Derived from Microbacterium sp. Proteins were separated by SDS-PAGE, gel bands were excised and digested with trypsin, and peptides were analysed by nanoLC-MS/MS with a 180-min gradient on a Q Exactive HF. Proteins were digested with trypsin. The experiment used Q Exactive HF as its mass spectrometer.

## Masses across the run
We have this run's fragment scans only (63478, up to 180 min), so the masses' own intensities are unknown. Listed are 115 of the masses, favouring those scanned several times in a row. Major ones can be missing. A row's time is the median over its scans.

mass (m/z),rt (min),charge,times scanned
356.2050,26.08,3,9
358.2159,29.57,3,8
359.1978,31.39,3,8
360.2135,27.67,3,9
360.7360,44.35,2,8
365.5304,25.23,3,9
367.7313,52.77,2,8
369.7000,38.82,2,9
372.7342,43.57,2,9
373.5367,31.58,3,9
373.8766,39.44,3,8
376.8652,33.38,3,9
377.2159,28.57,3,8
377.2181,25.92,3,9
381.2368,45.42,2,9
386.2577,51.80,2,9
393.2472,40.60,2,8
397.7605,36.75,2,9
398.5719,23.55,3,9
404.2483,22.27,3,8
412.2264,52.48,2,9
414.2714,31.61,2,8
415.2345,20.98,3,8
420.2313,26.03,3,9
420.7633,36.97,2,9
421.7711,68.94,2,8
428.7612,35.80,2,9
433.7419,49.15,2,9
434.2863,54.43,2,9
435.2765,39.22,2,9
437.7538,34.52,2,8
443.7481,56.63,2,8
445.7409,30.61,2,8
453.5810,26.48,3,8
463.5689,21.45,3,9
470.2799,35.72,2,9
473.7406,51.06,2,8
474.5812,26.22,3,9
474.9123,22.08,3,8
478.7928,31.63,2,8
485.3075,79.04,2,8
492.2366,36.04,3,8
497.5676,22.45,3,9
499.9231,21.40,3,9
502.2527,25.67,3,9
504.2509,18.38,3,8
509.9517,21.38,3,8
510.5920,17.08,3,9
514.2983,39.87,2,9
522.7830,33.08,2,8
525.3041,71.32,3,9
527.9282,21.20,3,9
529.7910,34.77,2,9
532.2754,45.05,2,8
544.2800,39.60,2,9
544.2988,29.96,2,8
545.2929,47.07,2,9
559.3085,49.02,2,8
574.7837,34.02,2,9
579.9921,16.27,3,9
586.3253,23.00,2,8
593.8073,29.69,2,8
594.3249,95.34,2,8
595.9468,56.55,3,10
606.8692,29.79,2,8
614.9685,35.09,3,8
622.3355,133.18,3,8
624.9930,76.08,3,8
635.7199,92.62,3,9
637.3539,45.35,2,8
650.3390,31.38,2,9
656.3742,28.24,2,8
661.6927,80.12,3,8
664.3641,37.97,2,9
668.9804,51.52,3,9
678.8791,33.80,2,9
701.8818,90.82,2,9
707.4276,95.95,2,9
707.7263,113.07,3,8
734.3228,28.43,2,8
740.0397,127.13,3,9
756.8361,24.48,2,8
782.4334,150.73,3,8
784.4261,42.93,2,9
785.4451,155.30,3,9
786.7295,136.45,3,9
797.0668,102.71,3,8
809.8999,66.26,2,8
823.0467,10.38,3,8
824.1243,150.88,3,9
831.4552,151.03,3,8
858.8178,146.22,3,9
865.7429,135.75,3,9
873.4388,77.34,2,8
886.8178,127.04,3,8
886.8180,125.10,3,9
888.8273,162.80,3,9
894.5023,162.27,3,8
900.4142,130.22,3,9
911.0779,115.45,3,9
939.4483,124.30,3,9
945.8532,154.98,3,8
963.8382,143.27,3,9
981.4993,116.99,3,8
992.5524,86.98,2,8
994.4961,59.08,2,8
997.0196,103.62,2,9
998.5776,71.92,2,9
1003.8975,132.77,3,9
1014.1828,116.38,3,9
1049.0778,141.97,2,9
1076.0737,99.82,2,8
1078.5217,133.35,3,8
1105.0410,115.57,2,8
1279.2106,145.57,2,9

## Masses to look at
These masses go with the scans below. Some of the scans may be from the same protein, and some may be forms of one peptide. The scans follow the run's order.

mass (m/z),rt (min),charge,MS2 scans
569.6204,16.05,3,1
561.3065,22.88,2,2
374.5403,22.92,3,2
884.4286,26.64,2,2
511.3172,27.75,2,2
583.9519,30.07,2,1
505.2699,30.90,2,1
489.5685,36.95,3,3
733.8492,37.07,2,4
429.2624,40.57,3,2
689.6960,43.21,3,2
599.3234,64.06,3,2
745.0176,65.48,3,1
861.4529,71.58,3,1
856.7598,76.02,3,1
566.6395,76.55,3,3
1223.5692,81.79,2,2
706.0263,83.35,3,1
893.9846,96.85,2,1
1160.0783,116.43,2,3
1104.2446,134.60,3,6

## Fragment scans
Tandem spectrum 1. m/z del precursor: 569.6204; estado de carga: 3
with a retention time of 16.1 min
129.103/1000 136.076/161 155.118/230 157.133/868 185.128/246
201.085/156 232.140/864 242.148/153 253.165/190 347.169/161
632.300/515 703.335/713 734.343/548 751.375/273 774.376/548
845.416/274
Candidate: LREGYDKAAAAVDDGR
Certainty: fairly high
Alternative assignments: none found
Labelled peaks: 136.076 Y immonium; 232.140 y2; 242.148 AAV internal; 253.165 b2-NH3; 347.169 y3; 632.300 y6; 703.335 y7; 734.343 b6; 774.376 y8; 845.416 y9

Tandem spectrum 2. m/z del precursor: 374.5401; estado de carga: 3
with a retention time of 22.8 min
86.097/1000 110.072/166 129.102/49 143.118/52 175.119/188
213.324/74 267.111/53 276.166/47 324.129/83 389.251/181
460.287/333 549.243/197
Candidate: HEGPAGIALTR
Certainty: high
Alternative assignments: none found
Labelled peaks: 86.097 L/I immonium; 110.072 H immonium; 175.119 y1; 267.111 b2; 276.166 y2; 324.129 b3; 389.251 y3; 460.287 y4; 549.243 b6

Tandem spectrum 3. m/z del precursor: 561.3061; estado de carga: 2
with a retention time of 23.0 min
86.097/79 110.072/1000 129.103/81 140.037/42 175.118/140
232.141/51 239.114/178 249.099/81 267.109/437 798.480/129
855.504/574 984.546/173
Candidate: HEGPAGIALTR
Certainty: fairly high
Alternative assignments: none found
Labelled peaks: 86.097 L/I immonium; 110.072 H immonium; 175.118 y1; 239.114 a2; 249.099 b2-H2O; 267.109 b2; 798.480 y8; 855.504 y9; 984.546 y10

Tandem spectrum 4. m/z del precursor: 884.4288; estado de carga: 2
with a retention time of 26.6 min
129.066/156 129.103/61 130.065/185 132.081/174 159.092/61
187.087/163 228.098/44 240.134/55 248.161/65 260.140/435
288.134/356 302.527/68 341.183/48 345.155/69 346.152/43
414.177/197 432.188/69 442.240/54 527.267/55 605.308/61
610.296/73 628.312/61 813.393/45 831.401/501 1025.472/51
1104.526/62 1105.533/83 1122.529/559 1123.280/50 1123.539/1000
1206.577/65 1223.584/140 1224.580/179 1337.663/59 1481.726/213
Candidate: TWGSLTPGHPEYGHTK
Certainty: high
Alternative assignments: none found
Labelled peaks: 129.103 y1-H2O; 159.092 W immonium; 248.161 y2; 260.140 a2; 288.134 b2; 345.155 b3; 414.177 b4-H2O; 432.188 b4; 442.240 y4; 527.267 b5-H2O; 605.308 y5; 628.312 b6-H2O; 813.393 y7-H2O; 831.401 y7; 1025.472 y9; 1104.526 y10-H2O; 1105.533 y10-H2O isotope; 1122.529 y10; 1223.584 y11; 1224.580 y11 isotope

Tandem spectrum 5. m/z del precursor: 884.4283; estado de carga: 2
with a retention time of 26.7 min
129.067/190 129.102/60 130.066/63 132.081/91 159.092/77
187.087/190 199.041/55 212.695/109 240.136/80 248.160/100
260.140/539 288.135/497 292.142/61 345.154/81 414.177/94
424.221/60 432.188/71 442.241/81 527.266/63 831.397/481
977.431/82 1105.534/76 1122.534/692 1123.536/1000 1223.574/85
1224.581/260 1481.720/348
Same precursor as scan 4 and at about the same time. The peaks in common include that scan's b2, b3, b4, y2, y4, y7, y10 and y11.
Candidate: TWGSLTPGHPEYGHTK
Certainty: high
Alternative assignments: none found
Labelled peaks: 129.102 y1-H2O; 159.092 W immonium; 248.160 y2; 260.140 a2; 288.135 b2; 292.142 PGH internal; 345.154 b3; 414.177 b4-H2O; 432.188 b4; 442.241 y4; 527.266 b5-H2O; 831.397 y7; 1122.534 y10; 1223.574 y11

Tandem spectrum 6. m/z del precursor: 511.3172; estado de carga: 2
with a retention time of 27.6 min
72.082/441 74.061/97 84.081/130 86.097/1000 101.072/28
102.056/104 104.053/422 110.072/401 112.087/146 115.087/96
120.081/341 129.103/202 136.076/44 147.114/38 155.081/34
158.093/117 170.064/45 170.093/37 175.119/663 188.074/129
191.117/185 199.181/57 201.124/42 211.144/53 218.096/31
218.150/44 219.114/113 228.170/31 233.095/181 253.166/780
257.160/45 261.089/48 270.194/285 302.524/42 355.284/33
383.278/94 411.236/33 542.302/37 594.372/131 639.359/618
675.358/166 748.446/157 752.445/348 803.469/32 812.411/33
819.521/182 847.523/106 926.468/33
Candidate: LRIPGGPGVR
Certainty: high
Alternative assignments: none found
Labelled peaks: 72.082 V immonium; 86.097 L/I immonium; 112.087 R-NH3 immonium; 155.081 PG internal; 158.093 y1-NH3; 175.119 y1; 211.144 IP internal; 253.166 b2-NH3; 257.160 y2-NH3; 270.194 b2; 355.284 a3; 383.278 b3; 411.236 y4-NH3; 542.302 y6; 594.372 b6; 639.359 y7; 748.446 b8; 752.445 y8; 819.521 a9; 847.523 b9

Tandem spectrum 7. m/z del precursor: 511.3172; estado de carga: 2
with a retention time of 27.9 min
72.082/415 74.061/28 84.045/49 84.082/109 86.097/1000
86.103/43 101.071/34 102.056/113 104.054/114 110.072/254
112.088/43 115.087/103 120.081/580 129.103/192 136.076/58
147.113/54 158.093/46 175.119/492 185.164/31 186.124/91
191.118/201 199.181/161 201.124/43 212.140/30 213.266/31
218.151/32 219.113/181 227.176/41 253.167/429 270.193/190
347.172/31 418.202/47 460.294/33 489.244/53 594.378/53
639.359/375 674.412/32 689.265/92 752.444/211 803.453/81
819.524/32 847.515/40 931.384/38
The same precursor as scan 6 and at about the same time. The peaks in common include that scan's b2, b6, b9, y1, y7 and y8.
Candidate: LRIPGGPGVR
Certainty: fairly high
Alternative assignments: none found
Labelled peaks: 72.082 V immonium; 86.097 L/I immonium; 112.088 R-NH3 immonium; 158.093 y1-NH3; 175.119 y1; 253.167 b2-NH3; 270.193 b2; 594.378 b6; 639.359 y7; 752.444 y8; 819.524 a9; 847.515 b9

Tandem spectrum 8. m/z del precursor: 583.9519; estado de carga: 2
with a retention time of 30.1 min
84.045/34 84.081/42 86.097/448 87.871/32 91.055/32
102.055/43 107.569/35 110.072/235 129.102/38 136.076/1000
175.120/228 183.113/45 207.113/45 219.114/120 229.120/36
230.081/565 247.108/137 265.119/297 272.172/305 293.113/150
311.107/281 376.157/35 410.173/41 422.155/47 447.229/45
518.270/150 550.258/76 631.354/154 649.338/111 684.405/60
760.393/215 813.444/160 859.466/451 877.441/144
Candidate: none found

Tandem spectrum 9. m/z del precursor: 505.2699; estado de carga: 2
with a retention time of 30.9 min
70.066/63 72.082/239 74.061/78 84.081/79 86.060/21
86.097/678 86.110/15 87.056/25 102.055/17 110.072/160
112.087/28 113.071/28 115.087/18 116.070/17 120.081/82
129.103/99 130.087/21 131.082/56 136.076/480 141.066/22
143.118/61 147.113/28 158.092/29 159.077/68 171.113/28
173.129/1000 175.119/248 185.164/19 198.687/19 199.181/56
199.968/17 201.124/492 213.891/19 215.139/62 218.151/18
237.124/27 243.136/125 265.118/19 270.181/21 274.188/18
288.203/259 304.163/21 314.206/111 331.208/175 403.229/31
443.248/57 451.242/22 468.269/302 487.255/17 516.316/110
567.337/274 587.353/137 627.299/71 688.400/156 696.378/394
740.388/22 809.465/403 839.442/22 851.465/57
Candidate: GTYTAIVER
Certainty: high
Alternative assignments: none found
Labelled peaks: 72.082 V immonium; 74.061 T immonium; 86.097 L/I immonium; 102.055 E immonium; 112.087 R-NH3 immonium; 131.082 a2; 136.076 Y immonium; 141.066 b2-H2O; 158.092 y1-NH3; 159.077 b2; 175.119 y1; 304.163 y2; 403.229 y3; 516.316 y4; 587.353 y5; 688.400 y6; 851.465 y7

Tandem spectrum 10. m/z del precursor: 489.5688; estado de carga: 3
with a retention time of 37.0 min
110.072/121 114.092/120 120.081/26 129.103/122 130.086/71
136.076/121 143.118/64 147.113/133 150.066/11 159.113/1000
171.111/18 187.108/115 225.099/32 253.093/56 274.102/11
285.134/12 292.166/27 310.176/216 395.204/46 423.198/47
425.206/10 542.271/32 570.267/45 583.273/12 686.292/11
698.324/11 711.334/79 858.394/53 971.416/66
Candidate: SVGIDHFGASADYK
Certainty: high
Alternative assignments: none found
Labelled peaks: 110.072 H immonium; 120.081 F immonium; 129.103 y1-H2O; 130.086 y1-NH3; 136.076 Y immonium; 143.118 GI-CO internal; 147.113 y1; 159.113 a2; 171.111 GI internal; 187.108 b2; 225.099 DH-CO internal; 253.093 DH internal; 274.102 SAD internal; 285.134 HF internal; 292.166 y2-H2O; 310.176 y2; 423.198 GIDH internal; 425.206 y3; 583.273 y5; 711.334 y7; 858.394 y8

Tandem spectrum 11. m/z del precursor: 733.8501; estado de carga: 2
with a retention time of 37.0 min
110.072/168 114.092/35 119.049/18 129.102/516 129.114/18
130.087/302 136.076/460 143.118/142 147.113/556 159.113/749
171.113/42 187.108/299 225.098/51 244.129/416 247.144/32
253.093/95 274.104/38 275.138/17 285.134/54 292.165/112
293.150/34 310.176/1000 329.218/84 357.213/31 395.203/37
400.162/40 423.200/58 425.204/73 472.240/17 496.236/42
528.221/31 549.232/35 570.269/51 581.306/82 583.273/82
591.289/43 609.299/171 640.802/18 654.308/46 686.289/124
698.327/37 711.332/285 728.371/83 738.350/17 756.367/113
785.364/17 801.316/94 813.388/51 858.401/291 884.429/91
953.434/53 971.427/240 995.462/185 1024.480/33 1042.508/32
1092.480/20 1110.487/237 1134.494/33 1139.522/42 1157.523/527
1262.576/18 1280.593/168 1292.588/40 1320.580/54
Same neutral mass as scan 10, in a different charge state and at about the same time. Recurring here: scan 10's b2, y1, y2, y3, y5, y7 and y8.
Candidate: SVGIDHFGASADYK
Certainty: high
Alternative assignments: none found
Labelled peaks: 110.072 H immonium; 129.102 y1-H2O; 130.087 y1-NH3; 136.076 Y immonium; 143.118 GI-CO internal; 147.113 y1; 159.113 a2; 171.113 GI internal; 187.108 b2; 225.098 DH-CO internal; 244.129 b3; 253.093 DH internal; 274.104 SAD internal; 285.134 HF internal; 292.165 y2-H2O; 293.150 y2-NH3; 310.176 y2; 329.218 a4; 357.213 b4; 400.162 DHF internal; 423.200 GIDH internal; 425.204 y3; 472.240 b5; 496.236 y4; 581.306 a6; 583.273 y5; 591.289 b6-H2O; 609.299 b6; 640.802 y12^2+; 654.308 y6; 711.332 y7; 728.371 a7; 756.367 b7; 813.388 b8; 858.401 y8; 884.429 b9; 995.462 y9; 1024.480 b11-H2O; 1092.480 y10-H2O; 1110.487 y10; 1139.522 b12-H2O; 1157.523 b12; 1262.576 y12-H2O; 1280.593 y12; 1292.588 a13; 1320.580 b13

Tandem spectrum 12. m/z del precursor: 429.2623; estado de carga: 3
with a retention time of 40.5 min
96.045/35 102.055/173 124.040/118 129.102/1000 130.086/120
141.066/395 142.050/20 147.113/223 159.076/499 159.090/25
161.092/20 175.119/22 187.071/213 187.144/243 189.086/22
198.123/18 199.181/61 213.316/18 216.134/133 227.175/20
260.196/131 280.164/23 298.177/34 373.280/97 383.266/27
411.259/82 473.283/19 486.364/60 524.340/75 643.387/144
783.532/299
Candidate: GETSKPSLIILK
Certainty: high
Alternative assignments: none found
Labelled peaks: 102.055 E immonium; 129.102 y1-H2O; 130.086 y1-NH3; 147.113 y1; 159.076 a2; 161.092 TS-CO internal; 187.071 b2; 187.144 y3^2+; 189.086 TS internal; 198.123 SK-H2O internal; 199.181 LI-CO internal; 216.134 SK internal; 227.175 LI internal; 260.196 y2; 280.164 PSL-H2O internal; 298.177 PSL internal; 373.280 y3; 383.266 y7-H2O^2+; 411.259 PSLI internal; 486.364 y4; 524.340 PSLII internal; 643.387 prec^2+; 783.532 y7

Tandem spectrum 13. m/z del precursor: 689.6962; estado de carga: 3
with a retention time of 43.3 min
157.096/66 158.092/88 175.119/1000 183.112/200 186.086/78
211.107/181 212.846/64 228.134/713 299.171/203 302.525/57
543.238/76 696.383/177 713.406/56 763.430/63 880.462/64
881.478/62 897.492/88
Candidate: INAEDPGRGFLPSPGRVER
Certainty: fairly high
Alternative assignments: none found
Labelled peaks: 158.092 y1-NH3; 175.119 y1; 186.086 NA internal; 211.107 b2-NH3; 228.134 b2; 299.171 b3; 543.238 b5; 696.383 y6-NH3; 713.406 y6; 880.462 y8-NH3; 897.492 y8

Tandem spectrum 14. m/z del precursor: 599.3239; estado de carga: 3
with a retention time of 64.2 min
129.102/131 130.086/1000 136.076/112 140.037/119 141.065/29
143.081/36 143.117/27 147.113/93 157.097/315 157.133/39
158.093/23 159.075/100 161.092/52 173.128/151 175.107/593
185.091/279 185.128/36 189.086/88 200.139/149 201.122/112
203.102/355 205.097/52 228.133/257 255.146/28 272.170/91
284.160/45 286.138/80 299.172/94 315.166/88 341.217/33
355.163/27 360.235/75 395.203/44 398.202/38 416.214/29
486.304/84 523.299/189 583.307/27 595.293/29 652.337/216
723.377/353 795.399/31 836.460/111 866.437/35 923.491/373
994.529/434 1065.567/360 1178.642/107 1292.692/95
Candidate: TTTSINLAASLAEYGRK
Certainty: high
Alternative assignments: none found
Labelled peaks: 129.102 y1-H2O; 130.086 y1-NH3; 136.076 Y immonium; 141.065 AS-H2O internal; 143.081 AA internal; 147.113 y1; 157.133 LA-CO internal; 159.075 AS internal; 161.092 TS-CO internal; 173.128 SI-CO internal; 175.107 a2; 185.091 b2-H2O; 185.128 LA internal; 189.086 TS internal; 200.139 IN-CO internal; 201.122 SI internal; 203.102 b2; 228.133 IN internal; 286.138 b3-H2O; 299.172 NLA internal; 315.166 SIN internal; 341.217 INL internal; 360.235 y3; 416.214 TSIN internal; 523.299 y4; 652.337 y5; 723.377 y6; 836.460 y7; 923.491 y8; 994.529 y9; 1065.567 y10; 1178.642 y11; 1292.692 y12

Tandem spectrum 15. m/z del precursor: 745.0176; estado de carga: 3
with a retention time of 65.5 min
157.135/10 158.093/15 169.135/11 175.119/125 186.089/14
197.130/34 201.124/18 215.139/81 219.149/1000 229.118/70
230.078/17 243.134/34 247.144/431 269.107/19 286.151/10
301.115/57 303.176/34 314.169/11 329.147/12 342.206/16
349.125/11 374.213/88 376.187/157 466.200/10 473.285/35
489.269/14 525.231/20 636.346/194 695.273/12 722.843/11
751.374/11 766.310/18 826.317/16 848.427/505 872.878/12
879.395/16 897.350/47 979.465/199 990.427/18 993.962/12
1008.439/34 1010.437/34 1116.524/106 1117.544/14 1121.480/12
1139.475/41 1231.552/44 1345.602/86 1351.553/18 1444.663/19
Candidate: FVELANDVNDHMPDYVAQR
Certainty: high
Alternative assignments: none found
Labelled peaks: 158.093 y1-NH3; 175.119 y1; 186.089 AN internal; 201.124 VE-CO internal; 215.139 EL-CO internal; 219.149 a2; 229.118 VE internal; 230.078 ND internal; 243.134 EL internal; 247.144 b2; 269.107 HM internal; 286.151 y2-NH3; 301.115 AND internal; 303.176 y2; 314.169 ELA internal; 329.147 NDV internal; 374.213 y3; 376.187 b3; 473.285 y4; 489.269 b4; 636.346 y5; 722.843 y12^2+; 751.374 y6; 848.427 y7; 979.465 y8; 993.962 y17^2+; 1116.524 y9; 1231.552 y10; 1345.602 y11; 1444.663 y12

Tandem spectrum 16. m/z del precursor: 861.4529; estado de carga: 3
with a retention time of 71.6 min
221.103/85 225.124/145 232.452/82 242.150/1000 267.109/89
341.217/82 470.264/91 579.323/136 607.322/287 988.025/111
Candidate: LQVEHPVTEEVTGTDLVREQFR
Certainty: low
Alternative assignments: none found
Labelled peaks: 225.124 b2-NH3; 242.150 b2; 267.109 EH internal; 341.217 b3; 470.264 b4; 579.323 a5; 607.322 b5

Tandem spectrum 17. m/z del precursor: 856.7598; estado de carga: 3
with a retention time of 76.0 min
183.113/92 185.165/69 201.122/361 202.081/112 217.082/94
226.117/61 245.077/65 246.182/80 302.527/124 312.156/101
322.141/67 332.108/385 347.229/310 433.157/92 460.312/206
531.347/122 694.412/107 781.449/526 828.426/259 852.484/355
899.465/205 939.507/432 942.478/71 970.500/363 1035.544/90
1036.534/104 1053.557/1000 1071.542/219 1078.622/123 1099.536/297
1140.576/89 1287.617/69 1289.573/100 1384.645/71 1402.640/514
Candidate: ISELTHFAATSEDINSASYALTVK
Certainty: fairly high
Alternative assignments: none found
Labelled peaks: 183.113 b2-H2O; 201.122 b2; 202.081 NS internal; 217.082 SE internal; 245.077 ED internal; 246.182 y2; 312.156 b3-H2O; 322.141 ASY internal; 332.108 SED internal; 347.229 y3; 433.157 TSED internal; 460.312 y4; 531.347 y5; 694.412 y6; 781.449 y7; 828.426 b7; 852.484 y8; 899.465 b8; 939.507 y9; 970.500 b9; 1035.544 y10-H2O; 1036.534 y10-NH3; 1053.557 y10; 1071.542 b10; 1140.576 b11-H2O; 1287.617 b12; 1384.645 b13-H2O; 1402.640 b13

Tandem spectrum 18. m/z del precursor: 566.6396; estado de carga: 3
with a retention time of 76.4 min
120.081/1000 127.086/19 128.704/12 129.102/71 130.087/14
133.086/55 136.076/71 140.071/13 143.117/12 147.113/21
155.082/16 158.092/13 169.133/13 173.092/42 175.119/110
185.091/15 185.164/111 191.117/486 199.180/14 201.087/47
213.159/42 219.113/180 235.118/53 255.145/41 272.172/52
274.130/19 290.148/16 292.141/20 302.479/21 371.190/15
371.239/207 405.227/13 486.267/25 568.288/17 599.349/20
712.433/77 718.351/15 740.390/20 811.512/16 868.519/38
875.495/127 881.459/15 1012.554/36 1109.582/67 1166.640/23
Candidate: AFAELGPHYLLDVPR
Certainty: high
Alternative assignments: none found
Labelled peaks: 120.081 F immonium; 127.086 GP-CO internal; 136.076 Y immonium; 155.082 GP internal; 158.092 y1-NH3; 173.092 AE-CO internal; 175.119 y1; 191.117 a2; 201.087 AE internal; 219.113 b2; 235.118 PH internal; 255.145 y2-NH3; 272.172 y2; 290.148 b3; 292.141 GPH internal; 371.190 AELG internal; 371.239 y3; 486.267 y4; 599.349 y5; 712.433 y6; 875.495 y7; 1012.554 y8

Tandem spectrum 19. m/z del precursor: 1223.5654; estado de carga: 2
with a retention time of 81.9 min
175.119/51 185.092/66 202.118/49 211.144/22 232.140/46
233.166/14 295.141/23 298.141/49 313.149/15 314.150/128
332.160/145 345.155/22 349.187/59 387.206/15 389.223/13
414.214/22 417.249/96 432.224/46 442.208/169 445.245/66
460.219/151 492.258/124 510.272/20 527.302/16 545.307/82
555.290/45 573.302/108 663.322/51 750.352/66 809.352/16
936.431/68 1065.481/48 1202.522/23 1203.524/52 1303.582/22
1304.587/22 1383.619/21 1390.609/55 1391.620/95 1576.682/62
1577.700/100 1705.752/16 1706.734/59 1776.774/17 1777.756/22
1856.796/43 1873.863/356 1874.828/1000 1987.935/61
Candidate: GAPSFIPAEWSTHEWSGNPYGR
Certainty: high
Alternative assignments: none found
Labelled peaks: 175.119 y1; 232.140 y2; 295.141 b4-H2O; 298.141 PAE internal; 313.149 b4; 314.150 PSF-H2O internal; 332.160 PSF internal; 432.224 a5; 442.208 b5-H2O; 445.245 PSFI internal; 460.219 b5; 492.258 y4; 545.307 a6; 555.290 b6-H2O; 573.302 b6; 663.322 y6; 750.352 y7; 936.431 y8; 1065.481 y9; 1202.522 y10; 1303.582 y11; 1304.587 y11 isotope; 1390.609 y12; 1576.682 y13; 1705.752 y14; 1776.774 y15; 1856.796 y16-NH3

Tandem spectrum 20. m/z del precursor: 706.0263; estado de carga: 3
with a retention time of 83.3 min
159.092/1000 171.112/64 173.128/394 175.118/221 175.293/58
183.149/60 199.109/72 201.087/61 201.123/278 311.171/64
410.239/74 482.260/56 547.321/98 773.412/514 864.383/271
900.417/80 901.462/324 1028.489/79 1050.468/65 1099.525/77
Candidate: TVEVATVAEEWGAPEASTIR
Certainty: fairly high
Alternative assignments: none found
Labelled peaks: 159.092 W immonium; 171.112 VA internal; 173.128 a2; 175.118 y1; 201.087 AE internal; 201.123 b2; 482.260 b5-H2O; 547.321 y5; 773.412 y7; 901.462 y9
Probable co-eluting peptide: NPVVYYESDWGSEEWTR/3 at m/z 706.31, with 311.171 b3; 410.239 b4; 864.383 y7; 1050.468 y8

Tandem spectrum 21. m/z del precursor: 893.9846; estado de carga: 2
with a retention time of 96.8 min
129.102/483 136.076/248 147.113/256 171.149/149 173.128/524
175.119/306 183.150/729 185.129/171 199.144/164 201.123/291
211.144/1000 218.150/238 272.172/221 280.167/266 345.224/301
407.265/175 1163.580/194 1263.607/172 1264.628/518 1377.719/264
Candidate: not identified

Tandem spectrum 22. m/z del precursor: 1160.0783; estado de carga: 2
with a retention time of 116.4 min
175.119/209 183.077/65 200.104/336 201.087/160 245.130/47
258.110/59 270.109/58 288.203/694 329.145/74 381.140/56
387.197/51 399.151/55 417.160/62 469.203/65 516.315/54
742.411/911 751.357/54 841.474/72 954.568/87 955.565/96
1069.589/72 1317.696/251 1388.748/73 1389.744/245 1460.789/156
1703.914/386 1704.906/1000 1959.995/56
Candidate: AQESAEPFAATFDLVPEIDIR
Certainty: high
Alternative assignments: none found
Labelled peaks: 175.119 y1; 183.077 b2-NH3; 200.104 b2; 201.087 AE internal; 245.130 PF internal; 258.110 QE internal; 288.203 y2; 329.145 b3; 399.151 b4-NH3; 417.160 ESAE internal; 469.203 b5-H2O; 516.315 y4; 742.411 y6; 841.474 y7; 954.568 y8; 955.565 y8 isotope; 1069.589 y9; 1317.696 y11; 1388.748 y12; 1703.914 y15

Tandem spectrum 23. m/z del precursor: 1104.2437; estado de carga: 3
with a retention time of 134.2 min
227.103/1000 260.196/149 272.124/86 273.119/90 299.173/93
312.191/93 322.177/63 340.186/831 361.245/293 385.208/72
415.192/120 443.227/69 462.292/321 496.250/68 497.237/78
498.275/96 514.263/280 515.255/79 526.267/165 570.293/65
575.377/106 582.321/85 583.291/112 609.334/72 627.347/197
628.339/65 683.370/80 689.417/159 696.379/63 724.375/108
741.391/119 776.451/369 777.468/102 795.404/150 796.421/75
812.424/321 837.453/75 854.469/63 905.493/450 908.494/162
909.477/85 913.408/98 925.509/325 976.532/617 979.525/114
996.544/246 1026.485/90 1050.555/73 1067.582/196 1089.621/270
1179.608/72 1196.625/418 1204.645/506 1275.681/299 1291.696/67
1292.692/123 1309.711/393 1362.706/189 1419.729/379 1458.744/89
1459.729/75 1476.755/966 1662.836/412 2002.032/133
Candidate: AASGQVINALAAELPELWGGSADLAESNLTTIK
Certainty: high
Alternative assignments: none found
Labelled peaks: 227.103 PE internal; 260.196 y2; 272.124 AAE internal; 273.119 SGQ internal; 299.173 INA internal; 322.177 ELP-H2O internal; 340.186 ELP internal; 361.245 y3; 385.208 LAAE internal; 415.192 b5; 462.292 y4; 496.250 b6-H2O; 497.237 b6-NH3; 514.263 b6; 526.267 PELW internal; 575.377 y5; 583.291 PELWG internal; 609.334 b7-H2O; 627.347 b7; 689.417 y6; 741.391 b8; 776.451 y7; 795.404 b9-NH3; 812.424 b9; 905.493 y8; 908.494 b10-NH3; 925.509 b10; 976.532 y9; 979.525 b11-NH3; 996.544 b11; 1050.555 b12-NH3; 1067.582 b12; 1089.621 y10; 1179.608 b13-NH3; 1196.625 b13; 1204.645 y11; 1275.681 y12; 1291.696 b14-H2O; 1292.692 b14-NH3; 1309.711 b14; 1362.706 y13; 1419.729 y14; 1458.744 y15-H2O; 1459.729 y15-NH3; 1476.755 y15; 1662.836 y16; 2002.032 y19

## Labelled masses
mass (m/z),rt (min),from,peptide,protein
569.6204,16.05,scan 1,LREGYDKAAAAVDDGR,-
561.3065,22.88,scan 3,HEGPAGIALTR,Transketolase (A0A4Y4BAK9)
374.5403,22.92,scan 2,HEGPAGIALTR,Transketolase (A0A4Y4BAK9)
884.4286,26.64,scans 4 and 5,TWGSLTPGHPEYGHTK,Transketolase (A0A4Y4BAK9)
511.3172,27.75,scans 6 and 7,LRIPGGPGVR,biotin carboxylase (A0A4Y4B8A4)
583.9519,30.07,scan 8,no label,-
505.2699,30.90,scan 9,GTYTAIVER,SbsA Ig-like domain-containing protein (A0A4Y4BA20)
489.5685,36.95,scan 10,SVGIDHFGASADYK,Transketolase (A0A4Y4BAK9)
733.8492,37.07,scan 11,SVGIDHFGASADYK,Transketolase (A0A4Y4BAK9)
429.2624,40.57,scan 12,GETSKPSLIILK,a variant or close relative of Transketolase (A0A4Y4BAK9)
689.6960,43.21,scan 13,INAEDPGRGFLPSPGRVER,biotin carboxylase (A0A4Y4B8A4)
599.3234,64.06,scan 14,TTTSINLAASLAEYGRK,-
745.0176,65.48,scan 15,FVELANDVNDHMPDYVAQR,-
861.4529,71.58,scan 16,LQVEHPVTEEVTGTDLVREQFR (uncertain),"biotin carboxylase (A0A4Y4B8A4), if the peptide is right"
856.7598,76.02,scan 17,ISELTHFAATSEDINSASYALTVK,-
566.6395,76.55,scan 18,AFAELGPHYLLDVPR,-
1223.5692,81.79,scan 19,GAPSFIPAEWSTHEWSGNPYGR,Transketolase (A0A4Y4BAK9)
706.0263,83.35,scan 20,TVEVATVAEEWGAPEASTIR,-
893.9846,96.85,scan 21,no label,-
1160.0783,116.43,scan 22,AQESAEPFAATFDLVPEIDIR,-
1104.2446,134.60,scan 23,AASGQVINALAAELPELWGGSADLAESNLTTIK,Transketolase (A0A4Y4BAK9)

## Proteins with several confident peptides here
- Scans 2, 3, 4, 5, 10, 11, 12, 19 and 23: 6 peptides of Transketolase (MLI01_27340, A0A4Y4BAK9, Microbacterium maritypicum) or of its close relatives.
- Scans 6, 7 and 13: 2 peptides of biotin carboxylase (MLI01_15450, A0A4Y4B8A4, Microbacterium maritypicum). These scans cover residues 346-374 of its 579 residues. Scan 16 may belong here too.